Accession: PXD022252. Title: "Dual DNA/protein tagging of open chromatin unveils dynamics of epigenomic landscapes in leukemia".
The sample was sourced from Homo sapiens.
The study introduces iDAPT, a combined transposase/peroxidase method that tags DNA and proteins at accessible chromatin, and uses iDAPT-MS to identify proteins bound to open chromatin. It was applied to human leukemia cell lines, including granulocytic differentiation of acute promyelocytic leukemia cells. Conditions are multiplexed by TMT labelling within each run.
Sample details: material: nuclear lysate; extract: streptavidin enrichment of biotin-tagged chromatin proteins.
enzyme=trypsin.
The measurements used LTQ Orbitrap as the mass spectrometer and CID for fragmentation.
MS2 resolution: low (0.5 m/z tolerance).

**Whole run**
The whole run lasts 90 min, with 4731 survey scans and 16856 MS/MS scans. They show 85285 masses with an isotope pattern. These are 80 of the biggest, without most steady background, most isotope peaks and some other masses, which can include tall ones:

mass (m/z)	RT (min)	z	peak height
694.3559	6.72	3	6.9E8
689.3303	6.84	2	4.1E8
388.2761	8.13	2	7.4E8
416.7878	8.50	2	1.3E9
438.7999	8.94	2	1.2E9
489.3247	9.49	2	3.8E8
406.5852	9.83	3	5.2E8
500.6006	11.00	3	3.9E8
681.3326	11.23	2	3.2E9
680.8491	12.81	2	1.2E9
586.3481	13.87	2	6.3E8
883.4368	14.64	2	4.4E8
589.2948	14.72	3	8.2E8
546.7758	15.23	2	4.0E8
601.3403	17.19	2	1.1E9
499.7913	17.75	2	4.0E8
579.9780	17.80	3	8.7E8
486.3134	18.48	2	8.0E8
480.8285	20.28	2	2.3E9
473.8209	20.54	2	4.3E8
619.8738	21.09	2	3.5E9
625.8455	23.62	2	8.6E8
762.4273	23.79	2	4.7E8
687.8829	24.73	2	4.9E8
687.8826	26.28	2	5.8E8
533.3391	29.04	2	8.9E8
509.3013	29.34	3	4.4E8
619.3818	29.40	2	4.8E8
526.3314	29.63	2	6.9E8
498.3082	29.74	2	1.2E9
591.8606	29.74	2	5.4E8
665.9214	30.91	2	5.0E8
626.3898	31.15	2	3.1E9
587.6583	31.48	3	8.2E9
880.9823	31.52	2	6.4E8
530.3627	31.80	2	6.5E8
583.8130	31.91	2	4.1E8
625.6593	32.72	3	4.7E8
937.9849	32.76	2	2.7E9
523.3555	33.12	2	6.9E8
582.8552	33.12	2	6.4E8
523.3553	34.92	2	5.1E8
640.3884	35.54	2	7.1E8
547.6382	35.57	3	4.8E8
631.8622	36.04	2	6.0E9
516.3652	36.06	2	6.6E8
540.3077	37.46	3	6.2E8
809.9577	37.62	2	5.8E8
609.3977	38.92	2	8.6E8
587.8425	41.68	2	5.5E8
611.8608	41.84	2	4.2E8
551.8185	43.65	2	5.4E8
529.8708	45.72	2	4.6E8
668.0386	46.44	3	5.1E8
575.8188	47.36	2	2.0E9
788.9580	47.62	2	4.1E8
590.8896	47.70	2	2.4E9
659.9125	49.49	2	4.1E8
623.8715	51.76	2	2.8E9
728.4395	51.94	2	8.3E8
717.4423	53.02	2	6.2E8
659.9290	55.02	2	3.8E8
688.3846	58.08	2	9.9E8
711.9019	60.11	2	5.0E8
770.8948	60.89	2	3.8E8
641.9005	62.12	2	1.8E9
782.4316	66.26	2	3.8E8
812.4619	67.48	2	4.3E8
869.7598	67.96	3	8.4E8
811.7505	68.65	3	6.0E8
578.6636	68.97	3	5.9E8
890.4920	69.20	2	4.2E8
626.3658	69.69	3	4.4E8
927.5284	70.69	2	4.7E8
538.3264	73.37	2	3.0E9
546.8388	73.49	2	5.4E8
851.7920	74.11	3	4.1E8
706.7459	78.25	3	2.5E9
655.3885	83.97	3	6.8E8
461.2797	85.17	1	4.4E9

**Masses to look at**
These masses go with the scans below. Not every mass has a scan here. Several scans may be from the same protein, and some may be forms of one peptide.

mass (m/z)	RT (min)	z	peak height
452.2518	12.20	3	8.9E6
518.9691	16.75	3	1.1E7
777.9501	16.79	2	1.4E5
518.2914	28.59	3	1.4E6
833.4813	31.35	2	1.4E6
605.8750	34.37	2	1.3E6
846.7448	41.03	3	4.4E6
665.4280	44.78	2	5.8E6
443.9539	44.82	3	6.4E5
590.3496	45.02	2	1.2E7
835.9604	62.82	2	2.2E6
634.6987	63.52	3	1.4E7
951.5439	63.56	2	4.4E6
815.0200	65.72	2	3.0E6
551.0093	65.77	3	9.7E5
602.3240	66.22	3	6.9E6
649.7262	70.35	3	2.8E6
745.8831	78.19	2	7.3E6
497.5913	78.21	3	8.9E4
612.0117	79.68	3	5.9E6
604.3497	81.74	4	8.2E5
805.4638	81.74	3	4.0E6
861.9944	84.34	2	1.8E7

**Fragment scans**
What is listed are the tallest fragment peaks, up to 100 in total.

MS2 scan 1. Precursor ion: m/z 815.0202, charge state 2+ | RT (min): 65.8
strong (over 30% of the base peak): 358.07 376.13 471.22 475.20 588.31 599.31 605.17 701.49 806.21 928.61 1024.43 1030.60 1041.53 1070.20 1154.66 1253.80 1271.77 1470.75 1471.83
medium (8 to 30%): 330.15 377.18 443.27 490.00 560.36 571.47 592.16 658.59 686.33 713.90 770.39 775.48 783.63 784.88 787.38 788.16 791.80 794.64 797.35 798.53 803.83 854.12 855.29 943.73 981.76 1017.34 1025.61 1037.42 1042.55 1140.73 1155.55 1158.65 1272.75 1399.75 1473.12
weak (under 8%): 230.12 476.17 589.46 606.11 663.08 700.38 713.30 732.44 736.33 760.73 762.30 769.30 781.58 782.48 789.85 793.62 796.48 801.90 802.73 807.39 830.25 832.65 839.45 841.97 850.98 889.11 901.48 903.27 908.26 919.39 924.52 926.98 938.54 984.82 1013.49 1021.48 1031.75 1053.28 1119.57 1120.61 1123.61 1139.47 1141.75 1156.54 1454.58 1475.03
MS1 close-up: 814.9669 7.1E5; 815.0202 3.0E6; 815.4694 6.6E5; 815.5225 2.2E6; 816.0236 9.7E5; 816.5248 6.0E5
Candidate sequences:
#1 [TMT6plex]-QLQSELLLVK[TMT6plex]	0.99
From: Pericentrin (PCNT, O95613)
Ion assignments:
* 376.13 = y_1
* 475.20 = y_2
* 588.31 = y_3
* 701.49 = y_4
* 943.73 = y_6
* 1030.60 = y_7
* 1158.65 = y_8
* 1271.77 = y_9
* 358.07 = b_1
* 471.22 = b_2
* 599.31 = b_3
* 686.33 = b_4
* 1041.53 = b_7
* 1154.66 = b_8
* 1253.80 = b_9
* 796.48 = y_5-H2O
* 1140.73 = y_8-H2O
* 797.35 = b_5-H2O
* 330.15 = a_1
* 443.27 = a_2
* 787.38 = a_5
* 806.21 = precursor-H2O++
* 377.18 = y_1 M+1
* 476.17 = y_2 M+1
* 589.46 = y_3 M+1
* 1031.75 = y_7 M+1
* 1042.55 = b_7 M+1
* 1141.75 = y_8-H2O M+1
* 1155.55 = b_8 M+1
* 1272.75 = y_9 M+1

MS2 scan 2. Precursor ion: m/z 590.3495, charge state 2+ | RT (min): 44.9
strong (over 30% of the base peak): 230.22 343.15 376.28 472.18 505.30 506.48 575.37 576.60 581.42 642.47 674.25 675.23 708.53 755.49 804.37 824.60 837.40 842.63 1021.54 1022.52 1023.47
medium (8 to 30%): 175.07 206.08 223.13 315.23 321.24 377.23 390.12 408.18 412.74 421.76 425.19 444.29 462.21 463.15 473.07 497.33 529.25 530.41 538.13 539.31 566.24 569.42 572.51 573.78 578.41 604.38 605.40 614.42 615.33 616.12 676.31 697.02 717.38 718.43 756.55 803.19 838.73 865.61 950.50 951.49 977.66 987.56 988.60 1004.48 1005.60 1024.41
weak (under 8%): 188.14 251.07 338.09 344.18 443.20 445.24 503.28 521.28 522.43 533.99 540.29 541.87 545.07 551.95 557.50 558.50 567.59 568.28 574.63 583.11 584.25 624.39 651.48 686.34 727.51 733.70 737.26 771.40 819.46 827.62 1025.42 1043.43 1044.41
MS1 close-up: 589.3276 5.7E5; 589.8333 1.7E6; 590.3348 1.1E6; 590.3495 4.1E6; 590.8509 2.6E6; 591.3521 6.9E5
Candidate sequences:
#1 [TMT6plex]-IEGLISYR	0.99
From: Proton-coupled zinc antiporter SLC30A5 (SLC30A5, Q8TAD4)
Ion assignments:
* 175.07 = y_1
* 338.09 = y_2
* 425.19 = y_3
* 538.13 = y_4
* 651.48 = y_5
* 708.53 = y_6
* 837.40 = y_7
* 343.15 = b_1
* 472.18 = b_2
* 529.25 = b_3
* 642.47 = b_4
* 755.49 = b_5
* 842.63 = b_6
* 1005.60 = b_7
* 321.24 = y_2-NH3
* 408.18 = y_3-NH3
* 521.28 = y_4-NH3
* 819.46 = y_7-H2O
* 624.39 = b_4-H2O
* 824.60 = b_6-H2O
* 987.56 = b_7-H2O
* 315.23 = a_1
* 444.29 = a_2
* 727.51 = a_5
* 581.42 = precursor-H2O++
* 473.07 = b_2 M+1
* 756.55 = b_5 M+1
* 988.60 = b_7-H2O M+1

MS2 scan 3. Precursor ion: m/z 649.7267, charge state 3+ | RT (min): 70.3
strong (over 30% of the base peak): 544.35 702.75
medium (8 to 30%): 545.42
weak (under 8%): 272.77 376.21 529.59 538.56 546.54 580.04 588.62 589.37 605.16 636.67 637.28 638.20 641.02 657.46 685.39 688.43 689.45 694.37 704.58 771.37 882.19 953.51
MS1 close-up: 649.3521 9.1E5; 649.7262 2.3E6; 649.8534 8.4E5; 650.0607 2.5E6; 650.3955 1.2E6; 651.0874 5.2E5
Candidate sequences:
#1 [TMT6plex]-TQLIFGSVTNIPAK[TMT6plex]	0.99
From: Anaphase-promoting complex subunit 1 (ANAPC1, Q9H1A4)
Ion assignments:
* 544.35 = y_3
* 272.77 = y_3++
* 538.56 = b_8++
* 702.75 = b_11++
* 580.04 = b_9-H2O++
* 545.42 = y_3 M+1

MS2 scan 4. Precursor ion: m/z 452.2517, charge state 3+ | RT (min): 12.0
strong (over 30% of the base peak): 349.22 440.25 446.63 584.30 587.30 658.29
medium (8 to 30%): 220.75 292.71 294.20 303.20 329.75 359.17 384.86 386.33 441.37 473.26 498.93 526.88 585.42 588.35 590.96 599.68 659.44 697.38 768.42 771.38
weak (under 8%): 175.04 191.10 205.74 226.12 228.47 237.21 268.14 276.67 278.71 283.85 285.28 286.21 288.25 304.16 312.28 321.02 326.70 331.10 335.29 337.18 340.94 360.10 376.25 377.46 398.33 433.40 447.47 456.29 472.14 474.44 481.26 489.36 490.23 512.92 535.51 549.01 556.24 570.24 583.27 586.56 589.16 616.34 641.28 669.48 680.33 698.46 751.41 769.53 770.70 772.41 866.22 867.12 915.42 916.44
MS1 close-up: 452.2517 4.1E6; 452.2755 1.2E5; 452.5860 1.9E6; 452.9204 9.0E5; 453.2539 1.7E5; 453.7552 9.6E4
Candidate sequences:
#1 [TMT6plex]-EPQLAFHQR	0.99
From: 26S proteasome non-ATPase regulatory subunit 3 (PSMD3, O43242)
Ion assignments:
* 175.04 = y_1
* 303.20 = y_2
* 440.25 = y_3
* 220.75 = y_3++
* 587.30 = y_4
* 294.20 = y_4++
* 658.29 = y_5
* 329.75 = y_5++
* 771.38 = y_6
* 386.33 = y_6++
* 498.93 = y_8++
* 359.17 = b_1
* 584.30 = b_3
* 292.71 = b_3++
* 697.38 = b_4
* 349.22 = b_4++
* 768.42 = b_5
* 384.86 = b_5++
* 915.42 = b_6
* 526.88 = b_7++
* 590.96 = b_8++
* 570.24 = y_4-NH3
* 360.10 = b_1 M+1
* 441.37 = y_3 M+1
* 585.42 = b_3 M+1
* 588.35 = y_4 M+1
* 659.44 = y_5 M+1
* 698.46 = b_4 M+1
* 769.53 = b_5 M+1
* 772.41 = y_6 M+1
* 916.44 = b_6 M+1

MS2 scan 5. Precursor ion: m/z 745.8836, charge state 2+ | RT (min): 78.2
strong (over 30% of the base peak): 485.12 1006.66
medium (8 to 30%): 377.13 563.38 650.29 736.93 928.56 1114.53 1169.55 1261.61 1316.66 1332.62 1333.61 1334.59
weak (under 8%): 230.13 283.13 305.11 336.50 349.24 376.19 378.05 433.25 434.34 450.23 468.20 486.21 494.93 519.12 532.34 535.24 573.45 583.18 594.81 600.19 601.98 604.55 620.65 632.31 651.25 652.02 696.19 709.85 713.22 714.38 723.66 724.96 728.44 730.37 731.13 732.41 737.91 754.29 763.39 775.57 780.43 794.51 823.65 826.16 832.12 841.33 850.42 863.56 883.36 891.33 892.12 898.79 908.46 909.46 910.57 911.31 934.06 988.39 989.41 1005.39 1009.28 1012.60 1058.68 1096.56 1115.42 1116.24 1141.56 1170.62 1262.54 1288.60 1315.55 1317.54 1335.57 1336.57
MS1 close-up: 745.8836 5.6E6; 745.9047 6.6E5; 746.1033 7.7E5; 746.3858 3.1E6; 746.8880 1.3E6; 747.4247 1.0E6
Candidate sequences:
#1 [TMT6plex]-FWSLQDYFR	0.99
From: THO complex subunit 1 (THOC1, Q96FV9)
Ion assignments:
* 485.12 = y_3
* 600.19 = y_4
* 728.44 = y_5
* 841.33 = y_6
* 928.56 = y_7
* 1114.53 = y_8
* 377.13 = b_1
* 563.38 = b_2
* 650.29 = b_3
* 763.39 = b_4
* 891.33 = b_5
* 1006.66 = b_6
* 1169.55 = b_7
* 1316.66 = b_8
* 305.11 = y_2-NH3
* 583.18 = y_4-NH3
* 632.31 = b_3-H2O
* 989.41 = b_6-NH3
* 349.24 = a_1
* 535.24 = a_2
* 736.93 = precursor-H2O++
* 378.05 = b_1 M+1
* 486.21 = y_3 M+1
* 651.25 = b_3 M+1
* 1115.42 = y_8 M+1
* 1170.62 = b_7 M+1
* 1317.54 = b_8 M+1

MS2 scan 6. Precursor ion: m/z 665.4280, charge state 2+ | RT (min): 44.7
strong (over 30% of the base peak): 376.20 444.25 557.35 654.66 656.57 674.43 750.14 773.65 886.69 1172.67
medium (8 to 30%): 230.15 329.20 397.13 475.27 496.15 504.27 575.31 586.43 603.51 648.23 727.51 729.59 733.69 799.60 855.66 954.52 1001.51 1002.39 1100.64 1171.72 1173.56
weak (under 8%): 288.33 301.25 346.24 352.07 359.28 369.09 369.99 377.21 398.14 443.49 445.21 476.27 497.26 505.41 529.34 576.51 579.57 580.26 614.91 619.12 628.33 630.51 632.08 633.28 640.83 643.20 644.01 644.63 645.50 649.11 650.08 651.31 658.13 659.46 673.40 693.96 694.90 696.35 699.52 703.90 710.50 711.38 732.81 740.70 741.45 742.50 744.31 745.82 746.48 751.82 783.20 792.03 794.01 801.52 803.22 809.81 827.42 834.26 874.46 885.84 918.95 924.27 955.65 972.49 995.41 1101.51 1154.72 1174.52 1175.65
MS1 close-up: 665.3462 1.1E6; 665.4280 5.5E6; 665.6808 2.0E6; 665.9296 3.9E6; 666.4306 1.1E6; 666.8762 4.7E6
Candidate sequences:
#1 [TMT6plex]-VDLVAQVK[TMT6plex]	0.99
From: Pericentrin (PCNT, O95613)
Ion assignments:
* 376.20 = y_1
* 475.27 = y_2
* 603.51 = y_3
* 674.43 = y_4
* 773.65 = y_5
* 886.69 = y_6
* 1001.51 = y_7
* 329.20 = b_1
* 444.25 = b_2
* 557.35 = b_3
* 727.51 = b_5
* 855.66 = b_6
* 954.52 = b_7
* 359.28 = y_1-NH3
* 586.43 = y_3-NH3
* 301.25 = a_1
* 529.34 = a_3
* 656.57 = precursor-H2O++
* 377.21 = y_1 M+1
* 445.21 = b_2 M+1
* 476.27 = y_2 M+1
* 955.65 = b_7 M+1
* 1002.39 = y_7 M+1

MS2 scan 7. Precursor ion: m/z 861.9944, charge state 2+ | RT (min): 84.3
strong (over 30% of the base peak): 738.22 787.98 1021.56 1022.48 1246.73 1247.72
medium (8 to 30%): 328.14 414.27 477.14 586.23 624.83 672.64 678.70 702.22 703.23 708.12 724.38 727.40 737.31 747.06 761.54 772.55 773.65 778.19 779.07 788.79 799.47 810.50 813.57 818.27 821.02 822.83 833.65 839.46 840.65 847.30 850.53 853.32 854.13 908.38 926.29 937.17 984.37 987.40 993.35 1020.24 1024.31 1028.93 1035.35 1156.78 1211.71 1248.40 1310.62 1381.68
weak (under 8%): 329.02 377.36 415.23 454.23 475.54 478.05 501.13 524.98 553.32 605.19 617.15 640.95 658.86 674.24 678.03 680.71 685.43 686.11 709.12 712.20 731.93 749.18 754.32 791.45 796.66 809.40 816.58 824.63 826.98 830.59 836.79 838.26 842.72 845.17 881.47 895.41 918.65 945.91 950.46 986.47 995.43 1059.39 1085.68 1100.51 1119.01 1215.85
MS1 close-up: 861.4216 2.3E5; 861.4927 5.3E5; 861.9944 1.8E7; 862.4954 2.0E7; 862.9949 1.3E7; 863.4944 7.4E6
Candidate sequences:
#1 [TMT6plex]-LAPLLLGNPQPMVM	0.90
From: Anaphase-promoting complex subunit 1 (ANAPC1, Q9H1A4)
Ion assignments:
* 477.14 = y_4
* 605.19 = y_5
* 702.22 = y_6
* 986.47 = y_9
* 414.27 = b_2
* 737.31 = b_5
* 850.53 = b_6
* 1021.56 = b_8
* 1246.73 = b_10
* 478.05 = y_4 M+1

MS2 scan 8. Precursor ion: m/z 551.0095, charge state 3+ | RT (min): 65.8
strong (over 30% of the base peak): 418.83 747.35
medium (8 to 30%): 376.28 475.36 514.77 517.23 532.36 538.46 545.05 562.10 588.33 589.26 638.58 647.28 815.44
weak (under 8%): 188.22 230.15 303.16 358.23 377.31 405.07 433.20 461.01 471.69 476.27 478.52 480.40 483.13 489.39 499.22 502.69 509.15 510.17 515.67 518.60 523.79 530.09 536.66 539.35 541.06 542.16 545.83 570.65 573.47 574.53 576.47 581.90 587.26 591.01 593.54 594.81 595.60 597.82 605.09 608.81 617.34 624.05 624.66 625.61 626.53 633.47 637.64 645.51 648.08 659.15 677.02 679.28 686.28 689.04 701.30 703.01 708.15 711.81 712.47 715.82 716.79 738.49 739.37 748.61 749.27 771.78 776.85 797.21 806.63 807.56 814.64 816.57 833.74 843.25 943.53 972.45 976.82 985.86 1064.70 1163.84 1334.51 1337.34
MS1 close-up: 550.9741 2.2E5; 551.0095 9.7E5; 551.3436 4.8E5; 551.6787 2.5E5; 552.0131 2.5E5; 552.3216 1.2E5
Compared with scan 1, the neutral mass is about 21.98 Da heavier. Shared peaks include scan 1's b_4, y_1, y_2 and y_3.
Candidate sequences:
#1 [TMT6plex]-QLQSELLLVK[TMT6plex] with a sodium ion in place of a proton (+21.982 Da); the site is not settled	0.90
From: Pericentrin (PCNT, O95613)
Ion assignments:
* 376.28 = y_1
* 475.36 = y_2
* 588.33 = y_3
* 814.64 = y_5
* 647.28 = y_9++
* 686.28 = b_4
* 418.83 = b_5++
* 532.36 = b_7++
* 638.58 = b_9++ or y_9-H2O++
* 545.05 = precursor-H2O+++
* 377.31 = y_1 M+1
* 476.27 = y_2 M+1

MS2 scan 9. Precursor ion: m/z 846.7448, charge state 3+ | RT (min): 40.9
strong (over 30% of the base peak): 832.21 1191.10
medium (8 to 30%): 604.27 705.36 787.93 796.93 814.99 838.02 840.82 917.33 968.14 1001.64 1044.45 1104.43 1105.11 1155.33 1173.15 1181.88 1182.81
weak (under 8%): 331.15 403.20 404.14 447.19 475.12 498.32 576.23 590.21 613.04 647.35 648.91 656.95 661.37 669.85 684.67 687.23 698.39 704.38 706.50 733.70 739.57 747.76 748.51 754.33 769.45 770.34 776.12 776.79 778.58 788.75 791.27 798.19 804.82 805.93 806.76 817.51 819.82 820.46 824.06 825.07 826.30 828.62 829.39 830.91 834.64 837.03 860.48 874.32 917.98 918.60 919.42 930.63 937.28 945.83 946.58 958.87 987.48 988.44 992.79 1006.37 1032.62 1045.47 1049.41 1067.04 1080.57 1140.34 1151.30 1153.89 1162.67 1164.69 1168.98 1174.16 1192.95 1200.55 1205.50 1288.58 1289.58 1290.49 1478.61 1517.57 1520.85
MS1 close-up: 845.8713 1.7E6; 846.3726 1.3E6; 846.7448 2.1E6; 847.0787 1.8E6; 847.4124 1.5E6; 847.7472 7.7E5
Candidate sequences: no confident match

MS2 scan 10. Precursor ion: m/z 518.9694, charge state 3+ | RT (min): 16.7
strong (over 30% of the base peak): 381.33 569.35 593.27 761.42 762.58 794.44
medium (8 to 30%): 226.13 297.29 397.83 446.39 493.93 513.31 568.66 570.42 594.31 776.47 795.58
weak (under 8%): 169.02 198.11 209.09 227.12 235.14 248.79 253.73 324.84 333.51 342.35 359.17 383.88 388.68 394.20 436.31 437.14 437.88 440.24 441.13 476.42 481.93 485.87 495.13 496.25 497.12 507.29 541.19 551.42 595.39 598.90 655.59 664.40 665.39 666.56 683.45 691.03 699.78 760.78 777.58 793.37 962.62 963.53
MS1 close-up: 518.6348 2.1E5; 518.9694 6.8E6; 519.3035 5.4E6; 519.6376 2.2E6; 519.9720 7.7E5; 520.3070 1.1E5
Candidate sequences:
#1 [TMT6plex]-PLEPQPAPHLAR	0.99
From: 116 kDa U5 small nuclear ribonucleoprotein component (EFTUD2, Q15029)
Ion assignments:
* 359.17 = y_3
* 496.25 = y_4
* 593.27 = y_5
* 664.40 = y_6
* 761.42 = y_7
* 381.33 = y_7++
* 493.93 = y_9++
* 440.24 = b_2
* 569.35 = b_3
* 666.56 = b_4
* 794.44 = b_5
* 397.83 = b_5++
* 446.39 = b_6++
* 962.62 = b_7
* 481.93 = b_7++
* 776.47 = b_5-H2O
* 297.29 = y_5++ or y_8+++
* 513.31 = precursor-H2O+++
* 441.13 = b_2 M+1
* 497.12 = y_4 M+1
* 570.42 = b_3 M+1
* 594.31 = y_5 M+1
* 665.39 = y_6 M+1
* 762.58 = y_7 M+1
* 777.58 = b_5-H2O M+1
* 795.58 = b_5 M+1
* 963.53 = b_7 M+1

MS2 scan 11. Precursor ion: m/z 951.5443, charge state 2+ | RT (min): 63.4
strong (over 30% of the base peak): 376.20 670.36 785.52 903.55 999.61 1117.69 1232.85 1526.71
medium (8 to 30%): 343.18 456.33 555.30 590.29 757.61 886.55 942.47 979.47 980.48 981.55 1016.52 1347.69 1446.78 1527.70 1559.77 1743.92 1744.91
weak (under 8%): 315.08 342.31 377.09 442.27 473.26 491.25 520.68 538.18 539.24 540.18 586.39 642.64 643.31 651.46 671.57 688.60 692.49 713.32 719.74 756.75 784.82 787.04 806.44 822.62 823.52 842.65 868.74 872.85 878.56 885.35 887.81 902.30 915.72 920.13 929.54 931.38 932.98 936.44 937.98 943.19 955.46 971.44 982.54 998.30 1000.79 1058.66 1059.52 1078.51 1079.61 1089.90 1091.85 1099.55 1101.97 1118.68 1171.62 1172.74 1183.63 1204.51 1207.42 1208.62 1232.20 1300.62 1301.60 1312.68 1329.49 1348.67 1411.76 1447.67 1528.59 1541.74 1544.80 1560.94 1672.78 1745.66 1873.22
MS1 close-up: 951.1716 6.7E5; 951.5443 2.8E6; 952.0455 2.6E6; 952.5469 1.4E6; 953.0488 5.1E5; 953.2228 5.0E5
Candidate sequences:
#1 [TMT6plex]-ILVDDTLPSEVDK[TMT6plex]	0.99
From: 116 kDa U5 small nuclear ribonucleoprotein component (EFTUD2, Q15029)
Ion assignments:
* 376.20 = y_1
* 491.25 = y_2
* 590.29 = y_3
* 806.44 = y_5
* 903.55 = y_6
* 1016.52 = y_7
* 1117.69 = y_8
* 1232.85 = y_9
* 1347.69 = y_10
* 1446.78 = y_11
* 1559.77 = y_12
* 343.18 = b_1
* 456.33 = b_2
* 555.30 = b_3
* 670.36 = b_4
* 785.52 = b_5
* 886.55 = b_6
* 999.61 = b_7
* 1183.63 = b_9
* 1312.68 = b_10
* 1411.76 = b_11
* 1526.71 = b_12
* 473.26 = y_2-H2O
* 1099.55 = y_8-H2O
* 1541.74 = y_12-H2O
* 981.55 = b_7-H2O
* 1078.51 = b_8-H2O
* 757.61 = a_5
* 942.47 = precursor-H2O++
* 377.09 = y_1 M+1
* 982.54 = b_7-H2O M+1
* 1000.79 = b_7 M+1
* 1118.68 = y_8 M+1
* 1348.67 = y_10 M+1
* 1447.67 = y_11 M+1
* 1527.70 = b_12 M+1
* 1560.94 = y_12 M+1

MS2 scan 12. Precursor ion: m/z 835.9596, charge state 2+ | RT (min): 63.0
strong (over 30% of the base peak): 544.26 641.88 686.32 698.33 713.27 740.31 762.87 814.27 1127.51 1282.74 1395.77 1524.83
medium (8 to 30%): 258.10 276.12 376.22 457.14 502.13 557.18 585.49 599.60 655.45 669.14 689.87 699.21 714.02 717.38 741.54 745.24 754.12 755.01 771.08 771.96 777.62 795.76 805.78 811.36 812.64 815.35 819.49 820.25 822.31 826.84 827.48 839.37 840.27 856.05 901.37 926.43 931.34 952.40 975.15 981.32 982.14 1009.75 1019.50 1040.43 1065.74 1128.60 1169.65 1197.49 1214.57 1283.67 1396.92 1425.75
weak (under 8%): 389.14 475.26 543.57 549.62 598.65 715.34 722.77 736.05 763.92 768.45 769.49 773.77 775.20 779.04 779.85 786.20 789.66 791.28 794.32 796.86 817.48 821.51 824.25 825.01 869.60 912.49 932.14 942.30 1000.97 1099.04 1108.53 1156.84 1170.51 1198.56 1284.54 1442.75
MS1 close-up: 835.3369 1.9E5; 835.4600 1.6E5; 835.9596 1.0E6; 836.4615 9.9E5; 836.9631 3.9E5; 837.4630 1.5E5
Candidate sequences:
#1 [TMT6plex]-NLSPVVSNELLEQ	0.99
From: Paraspeckle component 1 (PSPC1, Q8WXF1)
Ion assignments:
* 276.12 = y_2
* 389.14 = y_3
* 502.13 = y_4
* 745.24 = y_6
* 931.34 = y_8
* 1127.51 = y_10
* 1214.57 = y_11
* 457.14 = b_2
* 544.26 = b_3
* 740.31 = b_5
* 839.37 = b_6
* 926.43 = b_7
* 1040.43 = b_8
* 1169.65 = b_9
* 1282.74 = b_10
* 1395.77 = b_11
* 1524.83 = b_12
* 258.10 = y_2-H2O
* 1197.49 = y_11-NH3
* 821.51 = b_6-H2O
* 822.31 = b_6-NH3
* 826.84 = precursor-H2O++
* 1128.60 = y_10 M+1
* 1170.51 = b_9 M+1
* 1198.56 = y_11-NH3 M+1
* 1283.67 = b_10 M+1
* 1396.92 = b_11 M+1

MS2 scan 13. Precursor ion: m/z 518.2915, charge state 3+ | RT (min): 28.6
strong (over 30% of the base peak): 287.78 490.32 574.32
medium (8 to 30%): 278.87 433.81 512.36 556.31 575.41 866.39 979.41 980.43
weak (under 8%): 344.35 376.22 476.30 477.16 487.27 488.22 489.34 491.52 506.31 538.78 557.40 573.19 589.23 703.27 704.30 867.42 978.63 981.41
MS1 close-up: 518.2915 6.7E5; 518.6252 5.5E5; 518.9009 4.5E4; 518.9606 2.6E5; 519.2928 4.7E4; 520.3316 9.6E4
Candidate sequences:
#1 [TMT6plex]-DDTAAYLPTK[TMT6plex]	0.99
From: HEAT repeat-containing protein 5B (HEATR5B, Q9P2D3)
Ion assignments:
* 376.22 = y_1
* 477.16 = y_2
* 574.32 = y_3
* 287.78 = y_3++
* 344.35 = y_4++
* 703.27 = b_5
* 866.39 = b_6
* 433.81 = b_6++
* 979.41 = b_7
* 490.32 = b_7++
* 589.23 = b_9++
* 556.31 = y_3-H2O
* 512.36 = precursor-H2O+++
* 557.40 = y_3-H2O M+1
* 575.41 = y_3 M+1
* 704.30 = b_5 M+1
* 867.42 = b_6 M+1
* 980.43 = b_7 M+1

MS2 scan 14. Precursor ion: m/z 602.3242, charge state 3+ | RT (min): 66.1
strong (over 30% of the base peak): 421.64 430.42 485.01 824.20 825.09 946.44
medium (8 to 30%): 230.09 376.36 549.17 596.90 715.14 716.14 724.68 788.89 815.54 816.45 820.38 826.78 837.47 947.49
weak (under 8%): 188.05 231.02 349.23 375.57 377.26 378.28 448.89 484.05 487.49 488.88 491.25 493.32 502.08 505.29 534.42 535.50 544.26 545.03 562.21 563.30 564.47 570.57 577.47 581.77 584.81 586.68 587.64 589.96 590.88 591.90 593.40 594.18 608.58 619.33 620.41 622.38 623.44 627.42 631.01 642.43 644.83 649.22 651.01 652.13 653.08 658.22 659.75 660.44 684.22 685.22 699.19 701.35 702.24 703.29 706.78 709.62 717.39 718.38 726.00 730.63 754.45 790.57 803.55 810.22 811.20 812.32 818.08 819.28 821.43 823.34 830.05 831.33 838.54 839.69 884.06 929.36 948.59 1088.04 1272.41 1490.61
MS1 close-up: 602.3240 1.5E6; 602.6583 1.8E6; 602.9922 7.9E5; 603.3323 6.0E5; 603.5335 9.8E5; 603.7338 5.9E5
Candidate sequences:
#1 [TMT6plex]-FNQVLDQFGEK[TMT6plex] plus a sodium ion in place of a proton (+21.982 Da), site not determined	0.40
#2 none of these	0.60
From: 26S proteasome non-ATPase regulatory subunit 3 (PSMD3, O43242), if the peptide is right
Ion assignments:
* 376.36 = y_1
* 505.29 = y_2
* 562.21 = y_3
* 709.62 = y_4
* 837.47 = y_5
* 594.18 = y_8++
* 715.14 = y_10++
* 491.25 = b_2
* 619.33 = b_3
* 718.38 = b_4
* 831.33 = b_5
* 485.01 = b_6++
* 549.17 = b_7++
* 622.38 = b_8++
* 651.01 = b_9++
* 820.38 = y_5-NH3
* 701.35 = b_4-NH3
* 563.30 = y_3 M+1
* 620.41 = b_3 M+1
* 821.43 = y_5-NH3 M+1

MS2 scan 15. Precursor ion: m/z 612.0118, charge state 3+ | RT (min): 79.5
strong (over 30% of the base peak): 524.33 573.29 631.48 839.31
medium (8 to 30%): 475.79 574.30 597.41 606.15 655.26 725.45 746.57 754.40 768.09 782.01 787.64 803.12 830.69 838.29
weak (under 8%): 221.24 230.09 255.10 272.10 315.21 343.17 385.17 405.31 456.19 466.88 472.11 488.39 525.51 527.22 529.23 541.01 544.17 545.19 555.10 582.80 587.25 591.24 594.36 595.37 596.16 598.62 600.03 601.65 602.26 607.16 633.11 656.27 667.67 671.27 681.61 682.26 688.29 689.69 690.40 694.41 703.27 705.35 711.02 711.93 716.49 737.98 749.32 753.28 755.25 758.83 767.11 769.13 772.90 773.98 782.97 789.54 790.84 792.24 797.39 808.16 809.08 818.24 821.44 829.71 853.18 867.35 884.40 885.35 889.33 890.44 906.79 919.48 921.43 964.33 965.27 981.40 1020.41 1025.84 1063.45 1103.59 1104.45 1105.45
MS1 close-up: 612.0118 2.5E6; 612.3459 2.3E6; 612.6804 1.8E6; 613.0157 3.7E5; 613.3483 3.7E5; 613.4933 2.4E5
Candidate sequences: no confident match

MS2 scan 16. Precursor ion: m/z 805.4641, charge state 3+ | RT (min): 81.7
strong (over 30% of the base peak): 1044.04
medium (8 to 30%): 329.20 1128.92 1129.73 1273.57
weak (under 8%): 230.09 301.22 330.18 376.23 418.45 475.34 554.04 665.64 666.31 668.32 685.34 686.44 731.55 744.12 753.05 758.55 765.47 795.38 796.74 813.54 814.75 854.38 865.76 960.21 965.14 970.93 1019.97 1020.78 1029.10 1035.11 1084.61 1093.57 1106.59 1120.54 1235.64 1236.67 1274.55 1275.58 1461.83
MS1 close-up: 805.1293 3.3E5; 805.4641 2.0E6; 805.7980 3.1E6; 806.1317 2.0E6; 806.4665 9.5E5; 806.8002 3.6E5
Candidate sequences:
#1 [TMT6plex]-VPAGNWVLIEGVDQPIVK[TMT6plex] + a sodium ion in place of a proton (+21.982 Da) (site open)	0.90
From: 116 kDa U5 small nuclear ribonucleoprotein component (EFTUD2, Q15029)
Ion assignments:
* 376.23 = y_1
* 475.34 = y_2
* 685.34 = y_4
* 813.54 = y_5
* 1106.59 = y_8
* 554.04 = y_8++
* 1235.64 = y_9
* 1461.83 = y_11
* 1044.04 = y_17++
* 329.20 = b_1
* 668.32 = b_5
* 301.22 = a_1
* 686.44 = y_4 M+1
* 1236.67 = y_9 M+1

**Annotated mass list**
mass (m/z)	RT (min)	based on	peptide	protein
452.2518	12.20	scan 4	[TMT6plex]-EPQLAFHQR	PSMD3
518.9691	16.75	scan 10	[TMT6plex]-PLEPQPAPHLAR	EFTUD2
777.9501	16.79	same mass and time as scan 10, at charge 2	[TMT6plex]-PLEPQPAPHLAR	EFTUD2
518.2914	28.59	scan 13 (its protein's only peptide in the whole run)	[TMT6plex]-DDTAAYLPTK[TMT6plex]	HEATR5B (rests on one peptide)
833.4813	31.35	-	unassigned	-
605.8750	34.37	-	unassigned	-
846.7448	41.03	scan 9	unassigned	-
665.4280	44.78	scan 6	[TMT6plex]-VDLVAQVK[TMT6plex]	PCNT
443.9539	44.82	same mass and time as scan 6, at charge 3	[TMT6plex]-VDLVAQVK[TMT6plex]	PCNT
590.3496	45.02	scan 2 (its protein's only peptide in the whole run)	[TMT6plex]-IEGLISYR	SLC30A5 (rests on one peptide)
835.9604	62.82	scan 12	[TMT6plex]-NLSPVVSNELLEQ	PSPC1
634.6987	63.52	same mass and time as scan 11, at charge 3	[TMT6plex]-ILVDDTLPSEVDK[TMT6plex]	EFTUD2
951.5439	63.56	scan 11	[TMT6plex]-ILVDDTLPSEVDK[TMT6plex]	EFTUD2
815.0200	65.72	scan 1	[TMT6plex]-QLQSELLLVK[TMT6plex]	PCNT
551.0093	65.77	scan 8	[TMT6plex]-QLQSELLLVK[TMT6plex] with a sodium ion in place of a proton (+21.982 Da); the site is not settled	PCNT
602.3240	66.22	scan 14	[TMT6plex]-FNQVLDQFGEK[TMT6plex] and a sodium ion in place of a proton (+21.982 Da), position not fixed by the fragments (only a guess)	PSMD3, if the peptide is right
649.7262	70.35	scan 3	[TMT6plex]-TQLIFGSVTNIPAK[TMT6plex]	ANAPC1
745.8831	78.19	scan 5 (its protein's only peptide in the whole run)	[TMT6plex]-FWSLQDYFR	THOC1 (rests on one peptide)
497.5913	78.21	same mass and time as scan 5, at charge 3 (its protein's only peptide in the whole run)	[TMT6plex]-FWSLQDYFR	THOC1 (rests on one peptide)
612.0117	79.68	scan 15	unassigned	-
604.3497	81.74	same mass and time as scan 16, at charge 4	[TMT6plex]-VPAGNWVLIEGVDQPIVK[TMT6plex] with a sodium ion in place of a proton (+21.982 Da); the site is not settled	EFTUD2
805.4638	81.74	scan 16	[TMT6plex]-VPAGNWVLIEGVDQPIVK[TMT6plex] and a sodium ion in place of a proton (+21.982 Da), position not fixed by the fragments	EFTUD2
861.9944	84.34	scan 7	[TMT6plex]-LAPLLLGNPQPMVM	ANAPC1

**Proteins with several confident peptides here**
- Scans 1, 6 and 8: 2 peptides of Pericentrin (PCNT, O95613). These scans cover residues 2029-2038 and 2064-2071 of its 3336 residues.
- Scans 3 and 7: 2 peptides of Anaphase-promoting complex subunit 1 (ANAPC1, Q9H1A4). These scans cover residues 464-477 and 1931-1944 of its 1944 residues.
- Scans 10, 11 and 16: 3 peptides of 116 kDa U5 small nuclear ribonucleoprotein component (EFTUD2, Q15029). These scans cover residues 544-561, 744-756 and 920-931 of its 972 residues.